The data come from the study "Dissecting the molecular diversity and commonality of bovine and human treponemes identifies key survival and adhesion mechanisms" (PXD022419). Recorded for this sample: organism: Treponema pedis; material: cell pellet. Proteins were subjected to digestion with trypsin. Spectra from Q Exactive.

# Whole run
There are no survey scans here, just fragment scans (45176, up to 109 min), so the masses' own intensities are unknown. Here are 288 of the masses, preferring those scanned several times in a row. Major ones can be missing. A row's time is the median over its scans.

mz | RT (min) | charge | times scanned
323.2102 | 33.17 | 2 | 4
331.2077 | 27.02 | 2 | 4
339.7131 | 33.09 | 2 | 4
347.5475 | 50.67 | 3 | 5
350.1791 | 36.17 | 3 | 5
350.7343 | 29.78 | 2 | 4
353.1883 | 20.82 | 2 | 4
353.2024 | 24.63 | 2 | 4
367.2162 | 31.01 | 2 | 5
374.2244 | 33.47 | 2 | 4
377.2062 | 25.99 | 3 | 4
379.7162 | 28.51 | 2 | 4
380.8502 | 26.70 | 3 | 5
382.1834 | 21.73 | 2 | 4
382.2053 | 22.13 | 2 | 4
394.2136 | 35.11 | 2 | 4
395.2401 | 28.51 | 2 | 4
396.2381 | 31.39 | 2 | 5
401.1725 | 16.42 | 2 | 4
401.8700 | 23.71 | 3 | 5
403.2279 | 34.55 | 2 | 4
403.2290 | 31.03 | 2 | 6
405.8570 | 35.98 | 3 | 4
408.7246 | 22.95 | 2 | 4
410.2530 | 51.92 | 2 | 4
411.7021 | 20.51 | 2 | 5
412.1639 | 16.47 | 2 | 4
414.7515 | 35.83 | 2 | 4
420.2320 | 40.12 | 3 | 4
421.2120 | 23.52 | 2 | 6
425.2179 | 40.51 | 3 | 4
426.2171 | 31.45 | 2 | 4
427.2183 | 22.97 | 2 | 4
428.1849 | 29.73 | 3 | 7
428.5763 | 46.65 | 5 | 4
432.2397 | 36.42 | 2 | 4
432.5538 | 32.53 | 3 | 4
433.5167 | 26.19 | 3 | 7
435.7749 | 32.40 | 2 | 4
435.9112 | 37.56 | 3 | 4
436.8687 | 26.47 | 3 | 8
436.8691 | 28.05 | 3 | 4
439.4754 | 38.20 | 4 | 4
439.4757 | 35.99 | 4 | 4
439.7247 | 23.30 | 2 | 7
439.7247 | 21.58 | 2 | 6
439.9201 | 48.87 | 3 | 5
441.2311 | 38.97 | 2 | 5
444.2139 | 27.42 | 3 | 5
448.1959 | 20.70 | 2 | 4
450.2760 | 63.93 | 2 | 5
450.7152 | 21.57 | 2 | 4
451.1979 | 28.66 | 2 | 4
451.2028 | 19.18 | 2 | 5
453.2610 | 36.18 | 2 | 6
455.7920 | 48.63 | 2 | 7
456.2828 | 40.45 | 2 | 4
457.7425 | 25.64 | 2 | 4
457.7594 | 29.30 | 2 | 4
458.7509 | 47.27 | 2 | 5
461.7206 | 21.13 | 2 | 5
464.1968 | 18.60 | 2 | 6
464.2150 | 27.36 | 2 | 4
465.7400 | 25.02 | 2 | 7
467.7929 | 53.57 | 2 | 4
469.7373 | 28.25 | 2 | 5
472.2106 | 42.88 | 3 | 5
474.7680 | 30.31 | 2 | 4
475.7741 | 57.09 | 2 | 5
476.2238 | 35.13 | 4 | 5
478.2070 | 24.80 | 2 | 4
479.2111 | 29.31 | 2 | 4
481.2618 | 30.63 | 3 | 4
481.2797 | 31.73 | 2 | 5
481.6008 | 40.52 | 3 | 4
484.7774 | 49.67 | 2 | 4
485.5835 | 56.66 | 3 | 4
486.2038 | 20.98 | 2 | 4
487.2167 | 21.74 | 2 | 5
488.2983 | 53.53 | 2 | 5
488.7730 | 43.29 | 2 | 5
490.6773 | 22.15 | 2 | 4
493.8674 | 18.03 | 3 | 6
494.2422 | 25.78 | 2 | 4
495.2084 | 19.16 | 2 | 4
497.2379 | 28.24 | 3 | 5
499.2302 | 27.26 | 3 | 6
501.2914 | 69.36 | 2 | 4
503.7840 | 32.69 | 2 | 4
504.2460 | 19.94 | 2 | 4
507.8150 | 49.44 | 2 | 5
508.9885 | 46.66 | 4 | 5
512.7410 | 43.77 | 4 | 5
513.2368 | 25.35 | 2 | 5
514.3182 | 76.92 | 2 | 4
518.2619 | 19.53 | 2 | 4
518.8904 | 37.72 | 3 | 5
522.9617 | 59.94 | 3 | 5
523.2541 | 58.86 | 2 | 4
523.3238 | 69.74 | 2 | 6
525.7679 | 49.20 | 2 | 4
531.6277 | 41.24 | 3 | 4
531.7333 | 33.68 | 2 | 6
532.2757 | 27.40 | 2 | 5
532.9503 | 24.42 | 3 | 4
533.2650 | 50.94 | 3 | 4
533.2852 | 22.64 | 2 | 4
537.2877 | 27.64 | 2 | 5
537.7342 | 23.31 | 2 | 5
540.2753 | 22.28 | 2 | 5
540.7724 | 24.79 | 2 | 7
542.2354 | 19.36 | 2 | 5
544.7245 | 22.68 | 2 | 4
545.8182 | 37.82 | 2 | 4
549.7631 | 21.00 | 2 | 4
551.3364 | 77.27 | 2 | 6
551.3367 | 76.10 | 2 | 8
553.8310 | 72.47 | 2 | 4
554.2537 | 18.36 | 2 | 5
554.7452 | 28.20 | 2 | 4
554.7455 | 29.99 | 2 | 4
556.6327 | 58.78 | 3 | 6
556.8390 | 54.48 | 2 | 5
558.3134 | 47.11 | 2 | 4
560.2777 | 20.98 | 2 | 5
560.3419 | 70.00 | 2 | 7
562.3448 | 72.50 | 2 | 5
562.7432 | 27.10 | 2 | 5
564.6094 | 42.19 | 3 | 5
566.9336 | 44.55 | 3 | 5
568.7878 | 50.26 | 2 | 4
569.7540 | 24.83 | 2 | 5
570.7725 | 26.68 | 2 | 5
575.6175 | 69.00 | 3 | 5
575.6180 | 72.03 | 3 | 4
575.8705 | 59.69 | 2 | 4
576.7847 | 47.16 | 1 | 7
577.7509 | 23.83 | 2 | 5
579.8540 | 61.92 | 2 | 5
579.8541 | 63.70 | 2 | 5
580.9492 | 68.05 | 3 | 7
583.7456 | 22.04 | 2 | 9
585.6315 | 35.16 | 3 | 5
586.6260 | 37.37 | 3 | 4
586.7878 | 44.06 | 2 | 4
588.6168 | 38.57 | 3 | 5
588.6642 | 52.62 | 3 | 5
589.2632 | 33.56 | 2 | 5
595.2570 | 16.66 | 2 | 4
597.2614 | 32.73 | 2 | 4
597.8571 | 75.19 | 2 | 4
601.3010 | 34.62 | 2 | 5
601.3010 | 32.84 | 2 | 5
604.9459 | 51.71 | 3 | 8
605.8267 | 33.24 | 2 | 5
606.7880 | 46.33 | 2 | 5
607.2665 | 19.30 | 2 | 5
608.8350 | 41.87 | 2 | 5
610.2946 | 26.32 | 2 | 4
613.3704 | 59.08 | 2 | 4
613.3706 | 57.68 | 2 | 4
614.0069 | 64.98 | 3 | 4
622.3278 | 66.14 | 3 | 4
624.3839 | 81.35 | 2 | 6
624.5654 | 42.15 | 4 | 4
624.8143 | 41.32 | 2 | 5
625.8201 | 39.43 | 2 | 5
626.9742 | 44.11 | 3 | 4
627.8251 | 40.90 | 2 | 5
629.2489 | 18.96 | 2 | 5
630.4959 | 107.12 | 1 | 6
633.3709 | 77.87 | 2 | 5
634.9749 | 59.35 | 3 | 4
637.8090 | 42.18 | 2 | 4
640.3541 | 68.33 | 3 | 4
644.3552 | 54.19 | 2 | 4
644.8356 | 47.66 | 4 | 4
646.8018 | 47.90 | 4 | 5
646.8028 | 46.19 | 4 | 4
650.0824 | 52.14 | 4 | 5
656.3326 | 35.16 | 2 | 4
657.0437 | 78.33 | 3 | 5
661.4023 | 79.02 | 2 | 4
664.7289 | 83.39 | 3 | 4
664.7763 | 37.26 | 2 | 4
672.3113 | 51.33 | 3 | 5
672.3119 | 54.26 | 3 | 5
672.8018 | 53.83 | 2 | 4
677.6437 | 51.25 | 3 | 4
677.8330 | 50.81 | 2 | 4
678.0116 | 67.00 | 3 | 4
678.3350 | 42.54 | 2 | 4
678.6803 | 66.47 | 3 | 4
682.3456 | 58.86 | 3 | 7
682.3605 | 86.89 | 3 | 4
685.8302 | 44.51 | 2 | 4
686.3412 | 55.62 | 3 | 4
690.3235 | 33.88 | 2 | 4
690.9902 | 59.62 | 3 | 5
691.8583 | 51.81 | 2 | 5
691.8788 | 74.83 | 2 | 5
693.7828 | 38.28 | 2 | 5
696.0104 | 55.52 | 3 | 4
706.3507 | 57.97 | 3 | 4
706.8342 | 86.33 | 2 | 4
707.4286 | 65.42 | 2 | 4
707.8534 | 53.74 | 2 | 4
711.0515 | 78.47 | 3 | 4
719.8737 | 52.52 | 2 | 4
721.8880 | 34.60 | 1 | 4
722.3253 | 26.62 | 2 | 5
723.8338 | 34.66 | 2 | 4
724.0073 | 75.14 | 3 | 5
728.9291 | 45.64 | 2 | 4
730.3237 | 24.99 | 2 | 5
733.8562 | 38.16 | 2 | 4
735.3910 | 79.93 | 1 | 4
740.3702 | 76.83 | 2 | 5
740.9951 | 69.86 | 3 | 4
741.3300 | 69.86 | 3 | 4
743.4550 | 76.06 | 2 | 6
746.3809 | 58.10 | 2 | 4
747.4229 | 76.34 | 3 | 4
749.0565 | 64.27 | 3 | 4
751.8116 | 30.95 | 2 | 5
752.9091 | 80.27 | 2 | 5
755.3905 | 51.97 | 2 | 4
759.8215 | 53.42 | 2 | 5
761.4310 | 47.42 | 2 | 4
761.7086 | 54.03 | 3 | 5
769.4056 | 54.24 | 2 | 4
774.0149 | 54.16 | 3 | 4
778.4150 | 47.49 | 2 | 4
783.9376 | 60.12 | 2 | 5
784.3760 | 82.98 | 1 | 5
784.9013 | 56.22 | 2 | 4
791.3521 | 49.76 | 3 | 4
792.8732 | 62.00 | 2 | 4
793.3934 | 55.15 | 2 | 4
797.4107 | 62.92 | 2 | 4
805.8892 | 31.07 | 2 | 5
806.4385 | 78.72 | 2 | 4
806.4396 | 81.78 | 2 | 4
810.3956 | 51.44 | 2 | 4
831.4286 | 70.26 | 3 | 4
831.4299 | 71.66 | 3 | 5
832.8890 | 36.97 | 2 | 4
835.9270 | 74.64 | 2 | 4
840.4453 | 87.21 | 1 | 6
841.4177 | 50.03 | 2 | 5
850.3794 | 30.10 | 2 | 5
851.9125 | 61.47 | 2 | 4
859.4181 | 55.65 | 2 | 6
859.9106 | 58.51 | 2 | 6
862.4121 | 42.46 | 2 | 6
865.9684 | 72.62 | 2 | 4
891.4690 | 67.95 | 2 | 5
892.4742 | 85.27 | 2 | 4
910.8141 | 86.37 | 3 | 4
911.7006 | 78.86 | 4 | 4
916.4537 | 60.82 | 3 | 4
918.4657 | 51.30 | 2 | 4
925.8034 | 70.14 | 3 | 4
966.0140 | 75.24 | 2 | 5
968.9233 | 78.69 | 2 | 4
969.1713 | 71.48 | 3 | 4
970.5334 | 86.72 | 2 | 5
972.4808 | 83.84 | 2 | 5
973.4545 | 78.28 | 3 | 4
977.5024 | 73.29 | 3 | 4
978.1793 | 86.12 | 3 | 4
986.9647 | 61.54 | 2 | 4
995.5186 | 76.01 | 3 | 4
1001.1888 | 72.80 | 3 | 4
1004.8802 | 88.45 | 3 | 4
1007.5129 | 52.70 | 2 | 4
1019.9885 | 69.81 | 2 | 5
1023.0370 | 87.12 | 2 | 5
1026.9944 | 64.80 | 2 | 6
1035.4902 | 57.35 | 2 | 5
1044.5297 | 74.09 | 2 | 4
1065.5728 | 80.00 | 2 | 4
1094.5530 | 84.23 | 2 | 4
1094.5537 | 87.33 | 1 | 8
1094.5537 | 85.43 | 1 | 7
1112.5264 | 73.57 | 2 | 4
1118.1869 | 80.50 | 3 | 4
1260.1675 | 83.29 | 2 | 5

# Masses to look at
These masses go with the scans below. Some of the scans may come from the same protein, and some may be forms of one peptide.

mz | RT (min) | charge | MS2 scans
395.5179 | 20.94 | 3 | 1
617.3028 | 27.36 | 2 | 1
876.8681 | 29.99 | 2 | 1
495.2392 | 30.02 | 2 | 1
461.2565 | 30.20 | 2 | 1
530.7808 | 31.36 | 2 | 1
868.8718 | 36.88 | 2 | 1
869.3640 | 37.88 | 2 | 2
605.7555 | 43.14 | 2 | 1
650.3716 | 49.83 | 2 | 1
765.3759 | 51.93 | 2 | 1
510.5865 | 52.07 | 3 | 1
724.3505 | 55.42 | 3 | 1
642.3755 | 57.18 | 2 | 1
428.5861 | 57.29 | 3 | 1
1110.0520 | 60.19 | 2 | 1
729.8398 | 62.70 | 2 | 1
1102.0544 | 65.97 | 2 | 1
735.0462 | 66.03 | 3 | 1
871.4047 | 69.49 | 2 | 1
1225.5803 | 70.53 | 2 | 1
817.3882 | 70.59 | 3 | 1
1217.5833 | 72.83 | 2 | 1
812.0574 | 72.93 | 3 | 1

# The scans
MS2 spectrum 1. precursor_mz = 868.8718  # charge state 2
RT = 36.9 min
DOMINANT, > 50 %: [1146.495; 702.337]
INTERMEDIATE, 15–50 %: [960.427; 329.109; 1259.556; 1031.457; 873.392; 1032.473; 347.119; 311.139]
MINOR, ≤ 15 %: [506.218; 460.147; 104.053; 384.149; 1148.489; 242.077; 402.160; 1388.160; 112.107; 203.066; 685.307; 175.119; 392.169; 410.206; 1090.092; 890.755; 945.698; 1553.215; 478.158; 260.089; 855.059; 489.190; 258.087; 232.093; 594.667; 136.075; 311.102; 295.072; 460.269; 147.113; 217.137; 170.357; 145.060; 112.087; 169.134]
Hits:
- DSGSMIDASGNPVNGC[Carbamidomethyl]R, 0.99
Protein: Lipoprotein (TPE_0850, S6A389, Treponema pedis)
Fragment annotation:
- immonium M, 104.053
- immonium R-NH3, 112.087
- internal SG, 145.060
- y_1, 175.119
- b_2, 203.066
- a_3, 232.093
- b_3-H2O, 242.077
- b_3, 260.089
- b_4-H2O, 329.109
- b_4, 347.119
- y_3, 392.169
- b_5-H2O, 460.147
- b_5, 478.158
- y_4-NH3, 489.190
- y_4, 506.218
- y_6-NH3, 685.307
- y_6, 702.337
- y_8, 873.392
- y_9, 960.427
- y_10, 1031.457
- y_11, 1146.495
- y_12, 1259.556

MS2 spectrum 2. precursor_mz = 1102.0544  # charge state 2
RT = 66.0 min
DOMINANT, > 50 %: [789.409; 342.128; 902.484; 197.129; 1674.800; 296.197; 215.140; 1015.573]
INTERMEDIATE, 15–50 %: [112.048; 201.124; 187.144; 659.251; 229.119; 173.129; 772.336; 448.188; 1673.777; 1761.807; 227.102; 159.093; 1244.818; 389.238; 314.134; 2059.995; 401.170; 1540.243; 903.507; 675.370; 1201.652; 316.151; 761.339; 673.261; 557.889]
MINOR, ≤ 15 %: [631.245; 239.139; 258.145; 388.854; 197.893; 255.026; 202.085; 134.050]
Hits:
- LTVESPEDMWILNSAQLEK, 0.90
Protein: Lipoprotein (TPE_0850, S6A389, Treponema pedis)
Fragment annotation:
- immonium W, 159.093
- internal TV-CO, 173.129
- a_2, 187.144
- b_2-H2O, 197.129
- internal TV, 201.124
- b_2, 215.140
- internal PE, 227.102
- internal VE, 229.119
- y_2-H2O, 258.145
- b_3-H2O, 296.197
- internal ESP, 314.134
- internal VES, 316.151
- internal PED, 342.128
- y_3, 389.238
- internal PEDMW, 659.251
- y_6, 675.370
- internal PEDMWI, 772.336
- y_7, 789.409
- y_8, 902.484
- y_9, 1015.573
- y_10, 1201.652

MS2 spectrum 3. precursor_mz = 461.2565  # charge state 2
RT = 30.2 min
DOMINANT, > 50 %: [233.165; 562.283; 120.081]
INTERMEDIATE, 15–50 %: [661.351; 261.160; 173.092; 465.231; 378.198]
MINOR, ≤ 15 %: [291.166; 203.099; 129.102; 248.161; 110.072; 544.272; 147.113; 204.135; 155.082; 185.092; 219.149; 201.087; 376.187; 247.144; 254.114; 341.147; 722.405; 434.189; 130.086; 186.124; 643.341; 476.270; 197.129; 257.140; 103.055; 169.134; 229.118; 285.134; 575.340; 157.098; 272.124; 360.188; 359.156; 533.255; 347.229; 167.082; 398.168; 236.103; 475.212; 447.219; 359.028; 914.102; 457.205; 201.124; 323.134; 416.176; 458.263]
Hits:
- FIVPSSSGK, 0.99
Protein: Lipoprotein (TPE_0850, S6A389, Treponema pedis)
Fragment annotation:
- immonium F, 120.081
- y_1-H2O, 129.102
- y_1-NH3, 130.086
- y_1, 147.113
- internal PS-CO, 157.098
- internal PS-H2O, 167.082
- internal VP-CO, 169.134
- internal PS, 185.092
- y_2-H2O, 186.124
- internal VP, 197.129
- y_2, 204.135
- a_2, 233.165
- internal PSS-H2O, 254.114
- b_2, 261.160
- internal PSS, 272.124
- y_3, 291.166
- internal PSSS, 359.156
- y_4-H2O, 360.188
- y_4, 378.198
- internal PSSSG, 416.176
- y_5-H2O, 447.219
- y_5, 465.231
- y_6-H2O, 544.272
- y_6, 562.283
- y_7-H2O, 643.341
- y_7, 661.351

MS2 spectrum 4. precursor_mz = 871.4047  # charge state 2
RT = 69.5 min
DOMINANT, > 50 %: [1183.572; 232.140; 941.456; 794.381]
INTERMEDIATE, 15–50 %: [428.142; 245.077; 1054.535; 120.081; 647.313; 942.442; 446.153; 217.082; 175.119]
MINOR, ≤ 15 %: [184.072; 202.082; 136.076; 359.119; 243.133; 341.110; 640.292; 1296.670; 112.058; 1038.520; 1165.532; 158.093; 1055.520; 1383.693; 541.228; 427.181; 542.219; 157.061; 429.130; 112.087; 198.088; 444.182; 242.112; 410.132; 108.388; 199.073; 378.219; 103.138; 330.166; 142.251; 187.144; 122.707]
Hits:
- DENSIEIFFSVNDGR, 0.99
Protein: Lipoprotein (TPE_0850, S6A389, Treponema pedis)
Fragment annotation:
- immonium R-NH3, 112.087
- immonium F, 120.081
- y_1-NH3, 158.093
- y_1, 175.119
- internal NS-H2O, 184.072
- internal NS, 202.082
- a_2, 217.082
- y_2, 232.140
- internal IE, 243.133
- b_2, 245.077
- internal SIE, 330.166
- b_3-H2O, 341.110
- b_3, 359.119
- b_4-H2O, 428.142
- b_4-NH3, 429.130
- y_4-NH3, 444.182
- b_4, 446.153
- b_5-H2O, 541.228
- y_6, 647.313
- y_7, 794.381
- y_8, 941.456
- y_9, 1054.535
- y_10, 1183.572
- y_11, 1296.670
- y_12, 1383.693

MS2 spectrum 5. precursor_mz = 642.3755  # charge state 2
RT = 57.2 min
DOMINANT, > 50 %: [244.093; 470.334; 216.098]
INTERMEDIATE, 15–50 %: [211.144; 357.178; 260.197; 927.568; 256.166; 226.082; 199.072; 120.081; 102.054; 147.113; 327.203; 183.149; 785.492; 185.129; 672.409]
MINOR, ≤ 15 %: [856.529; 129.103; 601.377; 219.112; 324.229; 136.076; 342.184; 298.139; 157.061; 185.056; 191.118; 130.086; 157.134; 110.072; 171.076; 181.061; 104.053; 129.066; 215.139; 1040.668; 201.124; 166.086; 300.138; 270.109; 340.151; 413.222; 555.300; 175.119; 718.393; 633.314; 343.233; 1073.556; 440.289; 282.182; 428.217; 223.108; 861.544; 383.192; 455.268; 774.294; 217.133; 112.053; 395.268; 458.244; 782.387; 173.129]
Hits:
- NEIAALAMPIIK, 0.99
Protein: Lipoprotein (TPE_0850, S6A389, Treponema pedis)
Fragment annotation:
- immonium E, 102.054
- immonium M, 104.053
- y_1-H2O, 129.103
- y_1-NH3, 130.086
- y_1, 147.113
- internal IA-CO, 157.134
- internal PI-CO, 183.149
- internal IA, 185.129
- internal PI, 211.144
- a_2, 216.098
- b_2-H2O, 226.082
- b_2, 244.093
- internal IAA, 256.166
- y_2, 260.197
- internal AMP, 300.138
- internal PII, 324.229
- internal AALA, 327.203
- b_3-NH3, 340.151
- internal MPI, 342.184
- b_3, 357.178
- internal LAMP, 413.222
- b_4, 428.217
- internal MPII, 455.268
- y_4, 470.334
- y_5, 601.377
- y_6, 672.409
- y_7, 785.492
- y_8, 856.529
- y_9, 927.568
- y_10, 1040.668

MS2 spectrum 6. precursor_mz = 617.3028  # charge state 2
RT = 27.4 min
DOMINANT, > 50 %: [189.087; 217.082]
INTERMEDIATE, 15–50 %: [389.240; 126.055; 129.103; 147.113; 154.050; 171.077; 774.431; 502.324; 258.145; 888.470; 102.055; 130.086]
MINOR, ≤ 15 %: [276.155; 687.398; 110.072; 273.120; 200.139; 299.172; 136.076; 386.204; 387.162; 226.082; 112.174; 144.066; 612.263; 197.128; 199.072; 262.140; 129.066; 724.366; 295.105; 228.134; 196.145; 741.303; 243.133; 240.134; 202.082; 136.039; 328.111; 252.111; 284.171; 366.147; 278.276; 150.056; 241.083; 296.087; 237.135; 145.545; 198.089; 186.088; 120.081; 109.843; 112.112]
Hits:
- SEENSANILEK, 0.99
Protein: Lipoprotein (TPE_0850, S6A389, Treponema pedis)
Fragment annotation:
- immonium E, 102.055
- y_1-H2O, 129.103
- y_1-NH3, 130.086
- y_1, 147.113
- internal AN, 186.088
- a_2, 189.087
- b_2-H2O, 199.072
- internal NI-CO, 200.139
- internal NS, 202.082
- b_2, 217.082
- internal NI, 228.134
- internal LE, 243.133
- y_2-H2O, 258.145
- internal NSA, 273.120
- y_2, 276.155
- internal ANI, 299.172
- b_3-H2O, 328.111
- internal SANI, 386.204
- internal NSAN, 387.162
- y_3, 389.240
- y_4, 502.324
- y_6, 687.398
- y_7, 774.431
- y_8, 888.470

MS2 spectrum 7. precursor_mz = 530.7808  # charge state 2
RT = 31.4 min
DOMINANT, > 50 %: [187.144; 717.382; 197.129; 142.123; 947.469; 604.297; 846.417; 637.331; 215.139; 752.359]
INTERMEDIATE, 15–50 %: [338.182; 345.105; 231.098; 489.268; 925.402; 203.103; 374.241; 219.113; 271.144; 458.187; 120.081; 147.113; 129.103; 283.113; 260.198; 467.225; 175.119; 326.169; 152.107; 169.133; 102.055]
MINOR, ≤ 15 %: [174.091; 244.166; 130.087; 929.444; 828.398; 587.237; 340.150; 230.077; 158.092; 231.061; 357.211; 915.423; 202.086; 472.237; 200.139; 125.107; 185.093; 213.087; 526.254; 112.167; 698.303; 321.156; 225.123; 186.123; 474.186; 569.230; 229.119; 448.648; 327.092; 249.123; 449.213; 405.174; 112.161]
Hits:
- ITEIDDNLK, 0.99
Protein: Lipoprotein (TPE_0850, S6A389, Treponema pedis)
Fragment annotation:
- immonium E, 102.055
- y_1-H2O, 129.103
- y_1-NH3, 130.087
- y_1, 147.113
- a_2, 187.144
- b_2-H2O, 197.129
- internal TE-CO, 203.103
- internal TE-H2O, 213.087
- b_2, 215.139
- internal ID, 229.119
- internal DN, 230.077
- internal DD, 231.061
- internal TE, 231.098
- y_2, 260.198
- b_3-H2O, 326.169
- internal DDN, 345.105
- y_3-NH3, 357.211
- y_3, 374.241
- internal IDDN, 458.187
- y_4-NH3, 472.237
- y_4, 489.268
- y_5, 604.297
- y_6, 717.382
- y_7, 846.417
- y_8, 947.469
Likely also present: M[Oxidation]YDGIEYR (2+), giving y_1 175.119, y_2 338.182, y_3 467.225, y_5 637.331, y_6 752.359, y_7 915.423

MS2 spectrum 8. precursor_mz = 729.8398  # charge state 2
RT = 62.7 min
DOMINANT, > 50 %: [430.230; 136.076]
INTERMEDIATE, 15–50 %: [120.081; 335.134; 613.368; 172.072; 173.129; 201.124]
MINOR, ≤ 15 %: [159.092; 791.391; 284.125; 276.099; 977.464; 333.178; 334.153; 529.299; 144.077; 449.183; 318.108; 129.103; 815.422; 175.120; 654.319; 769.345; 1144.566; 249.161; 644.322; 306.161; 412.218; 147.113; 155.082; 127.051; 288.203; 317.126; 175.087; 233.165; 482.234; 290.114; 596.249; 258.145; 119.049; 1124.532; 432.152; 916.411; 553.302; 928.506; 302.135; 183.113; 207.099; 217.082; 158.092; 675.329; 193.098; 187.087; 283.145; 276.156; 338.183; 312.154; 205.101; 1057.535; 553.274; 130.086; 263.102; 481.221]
Hits:
- NGYFWFDVPGEK, 0.99
Protein: Lipoprotein (TPE_0850, S6A389, Treponema pedis)
Fragment annotation:
- immonium F, 120.081
- y_1-H2O, 129.103
- y_1-NH3, 130.086
- immonium Y, 136.076
- a_2, 144.077
- y_1, 147.113
- internal PG, 155.082
- immonium W, 159.092
- b_2, 172.072
- y_2-H2O, 258.145
- internal FD, 263.102
- y_2, 276.156
- internal PGE, 284.125
- internal FW-CO, 306.161
- internal DVP, 312.154
- b_3-H2O, 317.126
- b_3-NH3, 318.108
- y_3, 333.178
- internal FW, 334.153
- b_3, 335.134
- y_4-H2O, 412.218
- y_4, 430.230
- internal WFD, 449.183
- internal FWF, 481.221
- y_5, 529.299
- internal FWFD, 596.249
- y_6, 644.322
- y_7, 791.391
- y_8, 977.464
- y_9, 1124.532
Likely also present: YLTVDANFNMTFDTAGSYR (3+), giving y_1 175.120, y_2 338.183, y_4 482.234, y_5 553.274, y_6 654.319, y_7 769.345, y_8 916.411

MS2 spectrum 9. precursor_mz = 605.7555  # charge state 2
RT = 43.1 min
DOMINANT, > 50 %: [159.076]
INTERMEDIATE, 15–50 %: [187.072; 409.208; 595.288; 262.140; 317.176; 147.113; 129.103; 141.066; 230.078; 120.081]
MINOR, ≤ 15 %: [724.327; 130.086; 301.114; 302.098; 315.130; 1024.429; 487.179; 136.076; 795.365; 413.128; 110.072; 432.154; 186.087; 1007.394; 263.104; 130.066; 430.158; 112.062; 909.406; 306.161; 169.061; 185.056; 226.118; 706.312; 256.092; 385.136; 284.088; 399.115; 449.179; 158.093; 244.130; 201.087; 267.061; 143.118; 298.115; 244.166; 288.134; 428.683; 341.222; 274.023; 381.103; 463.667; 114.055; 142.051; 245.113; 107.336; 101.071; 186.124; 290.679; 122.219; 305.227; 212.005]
Hits:
- DADNAEWFDK, 0.99
Protein: Lipoprotein (TPE_0850, S6A389, Treponema pedis)
Fragment annotation:
- immonium F, 120.081
- y_1-H2O, 129.103
- y_1-NH3, 130.086
- y_1, 147.113
- internal NA-CO, 158.093
- a_2, 159.076
- b_2-H2O, 169.061
- internal NA, 186.087
- b_2, 187.072
- internal AE, 201.087
- internal DN, 230.078
- y_2-H2O, 244.130
- y_2-NH3, 245.113
- y_2, 262.140
- internal FD, 263.104
- b_3-H2O, 284.088
- internal ADN, 301.114
- b_3, 302.098
- internal NAE, 315.130
- b_4-NH3, 399.115
- y_3, 409.208
- internal DNAE, 430.158
- internal WFD, 449.179
- b_5, 487.179
- y_4, 595.288
- y_5-H2O, 706.312
- y_5, 724.327
- y_6, 795.365
- y_7, 909.406
- y_8, 1024.429

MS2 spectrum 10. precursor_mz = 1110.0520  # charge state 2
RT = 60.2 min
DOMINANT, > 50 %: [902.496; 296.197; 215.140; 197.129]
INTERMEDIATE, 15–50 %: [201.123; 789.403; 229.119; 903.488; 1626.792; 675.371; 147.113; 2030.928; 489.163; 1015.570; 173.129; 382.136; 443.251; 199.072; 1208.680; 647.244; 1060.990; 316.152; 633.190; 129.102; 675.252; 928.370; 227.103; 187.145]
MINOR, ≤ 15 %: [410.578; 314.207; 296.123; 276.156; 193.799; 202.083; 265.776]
Compared with scan 2, the neutral mass is about 16.00 Da heavier. Recurring here: that scan's b_2, y_6, y_7, y_8 and y_9.
Hits:
- LTVESPEDM[Oxidation]WILNSAQLEK, 0.99
Protein: Lipoprotein (TPE_0850, S6A389, Treponema pedis)
Fragment annotation:
- y_1-H2O, 129.102
- y_1, 147.113
- internal TV-CO, 173.129
- a_2, 187.145
- b_2-H2O, 197.129
- internal TV, 201.123
- internal NS, 202.083
- b_2, 215.140
- internal PE, 227.103
- internal VE, 229.119
- y_2, 276.156
- b_3-H2O, 296.197
- b_3, 314.207
- internal VES, 316.152
- b_4, 443.251
- internal PEDM[Oxidation], 489.163
- y_6, 675.371
- y_7, 789.403
- y_8, 902.496
- y_9, 1015.570

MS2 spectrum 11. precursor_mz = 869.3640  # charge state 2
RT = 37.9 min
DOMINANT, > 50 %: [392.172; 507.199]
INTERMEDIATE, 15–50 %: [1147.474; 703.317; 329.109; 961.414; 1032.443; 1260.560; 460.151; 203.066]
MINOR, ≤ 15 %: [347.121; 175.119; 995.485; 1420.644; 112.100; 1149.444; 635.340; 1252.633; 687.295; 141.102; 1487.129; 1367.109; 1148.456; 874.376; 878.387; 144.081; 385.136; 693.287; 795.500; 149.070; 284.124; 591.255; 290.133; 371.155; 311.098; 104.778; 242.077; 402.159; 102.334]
Relative to scan 1, the neutral mass is about 0.98 Da heavier. The peaks in common include that scan's b_2, b_4, y_1 and y_3. Moved by the same mass: that scan's y_4 to 507.199, y_6 to 703.317, y_8 to 874.376, y_9 to 961.414, y_10 to 1032.443.
Hits:
- DSGSMIDASGNPVN[Deamidated]GC[Carbamidomethyl]R, 0.99
Protein: Lipoprotein (TPE_0850, S6A389, Treponema pedis)
Fragment annotation:
- y_1, 175.119
- b_2, 203.066
- b_3-H2O, 242.077
- b_4-H2O, 329.109
- b_4, 347.121
- y_3, 392.172
- b_5-H2O, 460.151
- y_4, 507.199
- b_6, 591.255
- y_13-H2O²⁺, 687.295
- y_6, 703.317
- y_8, 874.376
- y_9, 961.414
- y_10, 1032.443
- y_11, 1147.474
- y_12, 1260.560

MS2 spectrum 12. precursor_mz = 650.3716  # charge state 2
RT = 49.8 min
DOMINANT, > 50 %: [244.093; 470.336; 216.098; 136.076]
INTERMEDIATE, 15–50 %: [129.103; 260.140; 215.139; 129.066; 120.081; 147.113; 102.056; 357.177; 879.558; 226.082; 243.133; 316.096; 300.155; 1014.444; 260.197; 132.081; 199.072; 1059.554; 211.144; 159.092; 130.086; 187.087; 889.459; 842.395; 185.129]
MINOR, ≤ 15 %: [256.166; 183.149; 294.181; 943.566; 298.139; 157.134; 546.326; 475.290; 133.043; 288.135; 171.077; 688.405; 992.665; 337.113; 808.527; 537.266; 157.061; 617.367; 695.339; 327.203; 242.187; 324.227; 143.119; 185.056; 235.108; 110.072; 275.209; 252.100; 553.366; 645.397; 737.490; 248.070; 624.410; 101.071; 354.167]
Against scan 5, this peptide measures about 15.99 Da heavier. Shared peaks include that scan's b_2, b_3, y_1, y_2 and y_4. Shifted by that mass: scan 5's y_5 to 617.367, y_6 to 688.405, y_9 to 943.566.
Hits:
- NEIAALAM[Oxidation]PIIK, 0.99
Protein: Lipoprotein (TPE_0850, S6A389, Treponema pedis)
Fragment annotation:
- immonium E, 102.056
- y_1-H2O, 129.103
- y_1-NH3, 130.086
- y_1, 147.113
- a_2, 216.098
- b_2-H2O, 226.082
- y_2-H2O, 242.187
- b_2, 244.093
- internal IAA, 256.166
- y_2, 260.197
- internal PII, 324.227
- internal AALA, 327.203
- b_3, 357.177
- y_4, 470.336
- y_5, 617.367
- y_6-CH4SO, 624.410
- y_6, 688.405
- y_7-CH4SO, 737.490
- y_8-CH4SO, 808.527
- y_9, 943.566
Likely also present: IEGLEDVASQLK (2+), giving b_2 243.133, b_3 300.155, y_4 475.290, y_5 546.326, y_6 645.397, y_8 889.459

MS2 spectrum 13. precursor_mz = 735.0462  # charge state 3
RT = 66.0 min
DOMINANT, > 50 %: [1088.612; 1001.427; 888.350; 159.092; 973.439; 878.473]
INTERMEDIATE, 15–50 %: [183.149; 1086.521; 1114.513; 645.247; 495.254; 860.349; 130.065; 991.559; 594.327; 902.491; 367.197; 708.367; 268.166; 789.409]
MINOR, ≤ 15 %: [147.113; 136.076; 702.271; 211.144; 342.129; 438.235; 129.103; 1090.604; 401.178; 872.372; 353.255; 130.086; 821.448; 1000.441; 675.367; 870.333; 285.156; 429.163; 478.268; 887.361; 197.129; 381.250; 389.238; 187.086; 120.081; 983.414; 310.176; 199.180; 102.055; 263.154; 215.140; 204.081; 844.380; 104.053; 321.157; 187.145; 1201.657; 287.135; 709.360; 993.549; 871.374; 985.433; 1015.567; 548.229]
Same neutral mass as scan 2, in a different charge state and at about the same time. Shared peaks include scan 2's b_2, y_3, y_6, y_7, y_8, y_9 and y_10.
Hits:
- LTVESPEDMWILNSAQLEK, 0.85
Protein: Lipoprotein (TPE_0850, S6A389, Treponema pedis)
Fragment annotation:
- immonium E, 102.055
- immonium M, 104.053
- y_1-H2O, 129.103
- y_1-NH3, 130.086
- y_1, 147.113
- immonium W, 159.092
- a_2, 187.145
- b_2-H2O, 197.129
- b_2, 215.140
- y_3, 389.238
- y_6, 675.367
- y_7, 789.409
- y_8, 902.491
- y_9, 1015.567
- y_10, 1201.657

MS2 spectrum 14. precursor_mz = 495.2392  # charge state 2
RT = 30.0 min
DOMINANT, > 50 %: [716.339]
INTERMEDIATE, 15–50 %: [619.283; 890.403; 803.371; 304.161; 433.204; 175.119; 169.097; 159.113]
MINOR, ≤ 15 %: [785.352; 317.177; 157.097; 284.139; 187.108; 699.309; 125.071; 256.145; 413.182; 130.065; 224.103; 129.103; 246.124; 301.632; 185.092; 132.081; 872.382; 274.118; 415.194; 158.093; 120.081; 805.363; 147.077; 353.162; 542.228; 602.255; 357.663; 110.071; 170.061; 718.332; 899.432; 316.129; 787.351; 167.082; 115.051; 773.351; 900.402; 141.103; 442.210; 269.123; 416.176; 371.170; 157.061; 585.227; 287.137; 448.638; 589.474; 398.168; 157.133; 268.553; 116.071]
Hits:
- VSSPWEER, 0.99
Protein: Lipoprotein (TPE_0850, S6A389, Treponema pedis)
Fragment annotation:
- internal SP-CO, 157.097
- y_1-NH3, 158.093
- a_2, 159.113
- internal SP-H2O, 167.082
- b_2-H2O, 169.097
- y_1, 175.119
- internal SP, 185.092
- b_2, 187.108
- internal PW-CO, 256.145
- internal PW, 284.139
- y_2-NH3, 287.137
- y_4-NH3²⁺, 301.632
- y_2, 304.161
- internal WE, 316.129
- internal SPW-H2O, 353.162
- internal SPW, 371.170
- internal PWE, 413.182
- y_3-H2O, 415.194
- y_3-NH3, 416.176
- y_3, 433.204
- internal PWEE, 542.228
- y_4-NH3, 602.255
- y_4, 619.283
- y_5-NH3, 699.309
- y_5, 716.339
- y_6-H2O, 785.352
- y_6, 803.371
- y_7-H2O, 872.382
- y_7, 890.403

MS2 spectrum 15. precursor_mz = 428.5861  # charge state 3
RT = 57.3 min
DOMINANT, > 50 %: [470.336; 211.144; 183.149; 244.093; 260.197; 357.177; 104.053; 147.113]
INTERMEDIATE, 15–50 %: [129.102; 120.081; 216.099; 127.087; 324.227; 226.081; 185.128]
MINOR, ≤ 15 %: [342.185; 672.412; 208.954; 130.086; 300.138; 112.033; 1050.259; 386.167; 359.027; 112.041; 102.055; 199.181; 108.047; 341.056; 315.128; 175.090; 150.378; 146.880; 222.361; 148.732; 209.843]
Same neutral mass as scan 5, in a different charge state and at about the same time. The peaks in common include scan 5's b_2, b_3, y_1, y_2, y_4 and y_6.
Hits:
- NEIAALAMPIIK, 0.99
Protein: Lipoprotein (TPE_0850, S6A389, Treponema pedis)
Fragment annotation:
- immonium E, 102.055
- immonium M, 104.053
- y_1-H2O, 129.102
- y_1-NH3, 130.086
- y_1, 147.113
- internal PI-CO, 183.149
- internal IA, 185.128
- internal PI, 211.144
- a_2, 216.099
- b_2-H2O, 226.081
- b_2, 244.093
- y_2, 260.197
- internal AMP, 300.138
- internal PII, 324.227
- internal MPI, 342.185
- b_3, 357.177
- y_4, 470.336
- y_6, 672.412

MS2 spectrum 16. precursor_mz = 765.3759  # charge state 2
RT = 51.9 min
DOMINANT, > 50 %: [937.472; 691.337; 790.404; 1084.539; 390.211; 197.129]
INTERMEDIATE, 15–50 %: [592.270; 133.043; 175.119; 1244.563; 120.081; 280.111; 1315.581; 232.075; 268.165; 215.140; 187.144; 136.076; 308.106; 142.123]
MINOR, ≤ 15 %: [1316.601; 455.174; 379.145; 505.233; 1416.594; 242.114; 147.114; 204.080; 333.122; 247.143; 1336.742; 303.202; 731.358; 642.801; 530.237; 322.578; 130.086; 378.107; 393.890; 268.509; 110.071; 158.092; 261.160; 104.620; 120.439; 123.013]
Hits:
- ITAC[Carbamidomethyl]FFVVSDTNR, 0.99
Protein: Lipoprotein (TPE_0850, S6A389, Treponema pedis)
Fragment annotation:
- immonium F, 120.081
- immonium C(cam), 133.043
- y_1-NH3, 158.092
- y_1, 175.119
- a_2, 187.144
- b_2-H2O, 197.129
- internal AC[Carbamidomethyl]-CO, 204.080
- b_2, 215.140
- internal AC[Carbamidomethyl], 232.075
- internal FV, 247.143
- b_3-H2O, 268.165
- internal C[Carbamidomethyl]F-CO, 280.111
- internal C[Carbamidomethyl]F, 308.106
- internal TAC[Carbamidomethyl], 333.122
- internal AC[Carbamidomethyl]F, 379.145
- y_3, 390.211
- internal C[Carbamidomethyl]FF, 455.174
- y_4, 505.233
- y_5, 592.270
- y_6, 691.337
- y_7, 790.404
- y_8, 937.472
- y_9, 1084.539
- y_10, 1244.563

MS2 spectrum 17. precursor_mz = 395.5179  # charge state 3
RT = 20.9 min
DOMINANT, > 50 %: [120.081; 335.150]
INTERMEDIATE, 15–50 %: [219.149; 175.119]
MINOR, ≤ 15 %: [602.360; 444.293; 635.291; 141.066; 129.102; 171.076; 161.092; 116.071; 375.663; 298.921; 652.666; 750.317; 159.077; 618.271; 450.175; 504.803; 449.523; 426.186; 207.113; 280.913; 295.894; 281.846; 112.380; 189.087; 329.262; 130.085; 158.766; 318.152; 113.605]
Hits:
- VFSTDGKDC[Carbamidomethyl]R, 0.99
Protein: Lipoprotein (TPE_0850, S6A389, Treponema pedis)
Fragment annotation:
- immonium F, 120.081
- internal ST-CO, 161.092
- internal ST-H2O, 171.076
- y_1, 175.119
- internal ST, 189.087
- a_2, 219.149
- y_5²⁺, 318.152
- y_2, 335.150
- y_6²⁺, 375.663
- y_7²⁺, 426.186
- y_3, 450.175
- y_5-NH3, 618.271
- y_5, 635.291
- y_6, 750.317

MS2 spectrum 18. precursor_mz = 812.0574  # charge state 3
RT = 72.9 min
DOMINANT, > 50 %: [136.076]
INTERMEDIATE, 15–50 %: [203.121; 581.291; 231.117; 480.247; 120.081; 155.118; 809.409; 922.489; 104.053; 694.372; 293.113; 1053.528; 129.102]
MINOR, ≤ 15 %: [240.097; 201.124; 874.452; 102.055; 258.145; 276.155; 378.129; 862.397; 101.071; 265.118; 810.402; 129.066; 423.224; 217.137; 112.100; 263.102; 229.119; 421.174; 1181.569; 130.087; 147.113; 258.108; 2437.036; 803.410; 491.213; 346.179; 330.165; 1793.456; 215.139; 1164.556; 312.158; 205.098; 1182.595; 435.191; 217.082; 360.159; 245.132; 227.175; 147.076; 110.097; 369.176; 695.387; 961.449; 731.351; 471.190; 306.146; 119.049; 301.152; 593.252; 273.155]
Hits:
- VMLTDTSGGVYEQMLDITGFEK, 0.99
Protein: Lipoprotein (TPE_0850, S6A389, Treponema pedis)
Fragment annotation:
- immonium Q, 101.071
- immonium E, 102.055
- immonium M, 104.053
- immonium F, 120.081
- y_1-H2O, 129.102
- y_1-NH3, 130.087
- immonium Y, 136.076
- y_1, 147.113
- internal LD-CO, 201.124
- a_2, 203.121
- internal GF, 205.098
- internal LT, 215.139
- internal TD, 217.082
- internal ML-CO, 217.137
- internal LD, 229.119
- b_2, 231.117
- internal EQ-H2O, 240.097
- internal ML, 245.132
- internal EQ, 258.108
- y_2-H2O, 258.145
- internal YE-CO, 265.118
- y_2, 276.155
- internal YE, 293.113
- internal SGGV, 301.152
- internal TGF, 306.146
- internal LTD-H2O, 312.158
- internal LTD, 330.165
- internal MLT, 346.179
- internal MLD, 360.159
- internal YEQ, 421.174
- y_3, 423.224
- y_4, 480.247
- y_5, 581.291
- y_6, 694.372
- y_7, 809.409
- b_9, 862.397
- y_8, 922.489
- y_9, 1053.528
- y_10-NH3, 1164.556
- y_10, 1181.569

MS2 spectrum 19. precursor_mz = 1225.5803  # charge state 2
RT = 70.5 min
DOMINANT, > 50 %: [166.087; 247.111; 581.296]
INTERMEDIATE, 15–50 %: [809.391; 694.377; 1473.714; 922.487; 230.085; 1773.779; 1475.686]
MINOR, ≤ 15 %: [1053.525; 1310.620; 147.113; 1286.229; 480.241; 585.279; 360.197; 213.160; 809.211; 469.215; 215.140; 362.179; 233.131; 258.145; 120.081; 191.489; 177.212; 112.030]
Relative to scan 18, the neutral mass is about 16.00 Da heavier. The peaks in common include that scan's y_1, y_4, y_5, y_6, y_7, y_8 and y_9. Moved by the same mass: that scan's b_2 to 247.111.
Hits:
- VM[Oxidation]LTDTSGGVYEQMLDITGFEK, 0.99
Protein: Lipoprotein (TPE_0850, S6A389, Treponema pedis)
Fragment annotation:
- immonium F, 120.081
- y_1, 147.113
- internal LT, 215.140
- b_2, 247.111
- y_2-H2O, 258.145
- b_3, 360.197
- y_4, 480.241
- y_5, 581.296
- y_6, 694.377
- y_7, 809.391
- y_8, 922.487
- y_9, 1053.525
- y_11, 1310.620
- y_12, 1473.714

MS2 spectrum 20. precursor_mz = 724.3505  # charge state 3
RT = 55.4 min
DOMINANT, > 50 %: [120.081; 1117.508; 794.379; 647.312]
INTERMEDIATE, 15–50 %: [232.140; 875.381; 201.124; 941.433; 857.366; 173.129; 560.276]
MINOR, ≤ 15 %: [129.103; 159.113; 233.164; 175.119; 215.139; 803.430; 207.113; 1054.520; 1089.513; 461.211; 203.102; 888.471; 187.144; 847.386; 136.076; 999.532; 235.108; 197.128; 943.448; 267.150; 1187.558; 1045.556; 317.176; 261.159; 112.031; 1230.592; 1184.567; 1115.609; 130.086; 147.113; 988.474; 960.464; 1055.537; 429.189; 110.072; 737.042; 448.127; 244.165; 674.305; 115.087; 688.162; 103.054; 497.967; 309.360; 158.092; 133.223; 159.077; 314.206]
Relative to scan 4, this peptide measures about 429.23 Da heavier. The peaks in common include that scan's y_1, y_2, y_6, y_7 and y_9. Moved by the same mass: that scan's b_2 to 674.305 (b_6 here), b_4 to 875.381 (b_8 here).
Hits:
- SVSRDENSIEIFFSVNDGR, 0.99
Protein: Lipoprotein (TPE_0850, S6A389, Treponema pedis)
Fragment annotation:
- immonium F, 120.081
- y_1-NH3, 158.092
- a_2, 159.113
- internal SI-CO, 173.129
- y_1, 175.119
- internal SI, 201.124
- b_4-NH3²⁺, 207.113
- y_2, 232.140
- internal IF-CO, 233.164
- internal FS, 235.108
- internal IF, 261.159
- b_8-H2O²⁺, 429.189
- y_4, 461.211
- y_5, 560.276
- y_6, 647.312
- b_6, 674.305
- y_7, 794.379
- a_8, 847.386
- b_8-H2O, 857.366
- b_8, 875.381
- y_8, 941.433
- b_9, 988.474
- y_9, 1054.520
- a_10, 1089.513
- b_10, 1117.508
- b_11, 1230.592

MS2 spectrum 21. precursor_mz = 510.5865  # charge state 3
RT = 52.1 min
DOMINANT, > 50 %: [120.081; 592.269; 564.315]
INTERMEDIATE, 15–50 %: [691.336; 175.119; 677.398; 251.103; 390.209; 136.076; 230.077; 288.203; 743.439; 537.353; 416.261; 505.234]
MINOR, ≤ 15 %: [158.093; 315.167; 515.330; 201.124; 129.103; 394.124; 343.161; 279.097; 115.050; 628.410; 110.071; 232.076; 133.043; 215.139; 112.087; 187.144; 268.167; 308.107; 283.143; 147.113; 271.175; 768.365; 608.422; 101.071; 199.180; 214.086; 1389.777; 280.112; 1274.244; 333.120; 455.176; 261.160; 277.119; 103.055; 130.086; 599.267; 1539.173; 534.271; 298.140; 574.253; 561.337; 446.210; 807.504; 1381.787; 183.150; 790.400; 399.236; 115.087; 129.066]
Same neutral mass as scan 16, at another charge and at about the same time. The peaks in common include that scan's b_2, y_1, y_3, y_4, y_5, y_6 and y_7.
Hits:
- ITAC[Carbamidomethyl]FFVVSDTNR, 0.99
Protein: Lipoprotein (TPE_0850, S6A389, Treponema pedis)
Fragment annotation:
- immonium R-NH3, 112.087
- immonium F, 120.081
- immonium C(cam), 133.043
- y_1-NH3, 158.093
- y_1, 175.119
- a_2, 187.144
- b_2, 215.139
- b_3-H2O, 268.167
- internal TAC[Carbamidomethyl], 333.120
- y_3, 390.209
- b_4, 446.210
- internal C[Carbamidomethyl]FF, 455.176
- y_4, 505.234
- y_5-H2O, 574.253
- y_5, 592.269
- y_6, 691.336
- y_7, 790.400
Likely also present: GGDLIFEIR (2+), giving b_2 115.050, b_3 230.077, y_2 288.203, b_4 343.161, y_4 564.315, y_5 677.398

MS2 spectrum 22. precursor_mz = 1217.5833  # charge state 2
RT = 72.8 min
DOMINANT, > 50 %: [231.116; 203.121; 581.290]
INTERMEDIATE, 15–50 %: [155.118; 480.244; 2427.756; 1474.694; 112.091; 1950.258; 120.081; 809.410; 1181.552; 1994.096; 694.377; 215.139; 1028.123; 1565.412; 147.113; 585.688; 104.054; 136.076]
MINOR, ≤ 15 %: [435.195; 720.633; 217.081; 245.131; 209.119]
The same neutral mass as scan 18, in a different charge state and at about the same time. The peaks in common include scan 18's b_2, y_1, y_4, y_5, y_6 and y_7.
Hits:
- VMLTDTSGGVYEQMLDITGFEK, 0.90
Protein: Lipoprotein (TPE_0850, S6A389, Treponema pedis)
Fragment annotation:
- immonium M, 104.054
- immonium F, 120.081
- immonium Y, 136.076
- y_1, 147.113
- a_2, 203.121
- internal LT, 215.139
- internal TD, 217.081
- b_2, 231.116
- internal ML, 245.131
- y_4, 480.244
- y_5, 581.290
- y_6, 694.377
- y_7, 809.410

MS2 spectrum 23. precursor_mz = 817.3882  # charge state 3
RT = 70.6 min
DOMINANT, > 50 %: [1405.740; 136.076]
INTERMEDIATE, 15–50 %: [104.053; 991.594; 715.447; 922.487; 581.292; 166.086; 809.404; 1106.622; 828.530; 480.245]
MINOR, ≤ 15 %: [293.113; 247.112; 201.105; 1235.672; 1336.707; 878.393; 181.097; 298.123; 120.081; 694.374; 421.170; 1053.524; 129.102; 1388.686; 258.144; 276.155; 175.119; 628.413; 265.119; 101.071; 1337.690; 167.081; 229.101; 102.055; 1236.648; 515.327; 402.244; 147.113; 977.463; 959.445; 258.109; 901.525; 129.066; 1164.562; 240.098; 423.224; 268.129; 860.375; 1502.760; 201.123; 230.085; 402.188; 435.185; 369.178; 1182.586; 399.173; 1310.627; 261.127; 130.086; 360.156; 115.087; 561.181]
Same neutral mass as scan 19, in a different charge state and at about the same time. Recurring here: that scan's y_1, y_4, y_5, y_6, y_7, y_8, y_9 and y_11.
Hits:
- VM[Oxidation]LTDTSGGVYEQMLDITGFEK, 0.99
Protein: Lipoprotein (TPE_0850, S6A389, Treponema pedis)
Fragment annotation:
- immonium Q, 101.071
- immonium E, 102.055
- immonium M, 104.053
- immonium F, 120.081
- y_1-H2O, 129.102
- y_1-NH3, 130.086
- immonium Y, 136.076
- y_1, 147.113
- b_2-H2O, 229.101
- internal EQ-H2O, 240.098
- b_2, 247.112
- internal EQ, 258.109
- y_2-H2O, 258.144
- internal M[Oxidation]L, 261.127
- internal YE-CO, 265.119
- y_2, 276.155
- internal YE, 293.113
- internal MLD, 360.156
- internal YEQ, 421.170
- y_3, 423.224
- internal TGFE, 435.185
- y_4, 480.245
- y_5, 581.292
- y_6, 694.374
- y_7, 809.404
- b_9-H2O, 860.375
- b_9, 878.393
- y_8, 922.487
- b_10-H2O, 959.445
- b_10, 977.463
- y_9, 1053.524
- y_10-NH3, 1164.562
- y_11, 1310.627

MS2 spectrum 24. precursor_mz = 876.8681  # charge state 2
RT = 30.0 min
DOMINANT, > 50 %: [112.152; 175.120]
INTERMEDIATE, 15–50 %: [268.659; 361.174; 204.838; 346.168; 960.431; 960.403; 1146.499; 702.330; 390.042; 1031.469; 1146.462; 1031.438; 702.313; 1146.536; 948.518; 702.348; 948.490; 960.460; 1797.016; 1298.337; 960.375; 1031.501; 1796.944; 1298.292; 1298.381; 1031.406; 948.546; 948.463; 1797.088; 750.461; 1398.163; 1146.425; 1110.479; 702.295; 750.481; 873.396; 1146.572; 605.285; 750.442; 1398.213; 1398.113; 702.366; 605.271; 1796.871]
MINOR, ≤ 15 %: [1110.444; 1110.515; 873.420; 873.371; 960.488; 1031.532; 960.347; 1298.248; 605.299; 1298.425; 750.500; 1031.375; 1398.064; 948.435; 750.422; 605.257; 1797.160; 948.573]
Compared with scan 1, the neutral mass is about 15.99 Da heavier. Recurring here: scan 1's y_1, y_6, y_8, y_9, y_10 and y_11.
Hits:
- DSGSM[Oxidation]IDASGNPVNGC[Carbamidomethyl]R, 0.90
Protein: Lipoprotein (TPE_0850, S6A389, Treponema pedis)
Fragment annotation:
- y_1, 175.120
- y_5, 605.285
- y_6, 702.330
- y_8, 873.396
- y_9, 960.431
- y_10, 1031.469
- y_11, 1146.499

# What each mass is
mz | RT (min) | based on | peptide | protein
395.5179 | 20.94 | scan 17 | VFSTDGKDC[Carbamidomethyl]R | Lipoprotein (S6A389)
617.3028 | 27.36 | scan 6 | SEENSANILEK | Lipoprotein (S6A389)
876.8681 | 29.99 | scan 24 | DSGSM[Oxidation]IDASGNPVNGC[Carbamidomethyl]R | Lipoprotein (S6A389)
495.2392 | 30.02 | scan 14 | VSSPWEER | Lipoprotein (S6A389)
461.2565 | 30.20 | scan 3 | FIVPSSSGK | Lipoprotein (S6A389)
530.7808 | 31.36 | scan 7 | ITEIDDNLK | Lipoprotein (S6A389)
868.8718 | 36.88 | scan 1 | DSGSMIDASGNPVNGC[Carbamidomethyl]R | Lipoprotein (S6A389)
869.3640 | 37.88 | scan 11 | DSGSMIDASGNPVN[Deamidated]GC[Carbamidomethyl]R | Lipoprotein (S6A389)
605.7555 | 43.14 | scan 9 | DADNAEWFDK | Lipoprotein (S6A389)
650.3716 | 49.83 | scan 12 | NEIAALAM[Oxidation]PIIK | Lipoprotein (S6A389)
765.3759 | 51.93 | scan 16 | ITAC[Carbamidomethyl]FFVVSDTNR | Lipoprotein (S6A389)
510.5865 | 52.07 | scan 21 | ITAC[Carbamidomethyl]FFVVSDTNR | Lipoprotein (S6A389)
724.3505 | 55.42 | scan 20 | SVSRDENSIEIFFSVNDGR | Lipoprotein (S6A389)
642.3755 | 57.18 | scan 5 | NEIAALAMPIIK | Lipoprotein (S6A389)
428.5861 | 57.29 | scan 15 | NEIAALAMPIIK | Lipoprotein (S6A389)
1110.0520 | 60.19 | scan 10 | LTVESPEDM[Oxidation]WILNSAQLEK | Lipoprotein (S6A389)
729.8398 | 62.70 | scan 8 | NGYFWFDVPGEK | Lipoprotein (S6A389)
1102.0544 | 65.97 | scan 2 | LTVESPEDMWILNSAQLEK | Lipoprotein (S6A389)
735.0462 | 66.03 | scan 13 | LTVESPEDMWILNSAQLEK | Lipoprotein (S6A389)
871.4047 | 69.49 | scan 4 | DENSIEIFFSVNDGR | Lipoprotein (S6A389)
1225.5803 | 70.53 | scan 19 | VM[Oxidation]LTDTSGGVYEQMLDITGFEK | Lipoprotein (S6A389)
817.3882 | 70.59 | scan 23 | VM[Oxidation]LTDTSGGVYEQMLDITGFEK | Lipoprotein (S6A389)
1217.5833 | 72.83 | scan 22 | VMLTDTSGGVYEQMLDITGFEK | Lipoprotein (S6A389)
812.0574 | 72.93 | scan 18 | VMLTDTSGGVYEQMLDITGFEK | Lipoprotein (S6A389)

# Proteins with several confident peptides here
- Scans 1, 2, 3, 4, 5, 6, 7, 8, 9, 10, 11, 12, 13, 14, 15, 16, 17, 18, 19, 20, 21, 22, 23 and 24: 14 peptides of Lipoprotein (TPE_0850, S6A389, Treponema pedis). These scans cover residues 85-112, 135-156, 163-173, 181-220, 223-234, 238-264 and 270-300 of its 311 residues.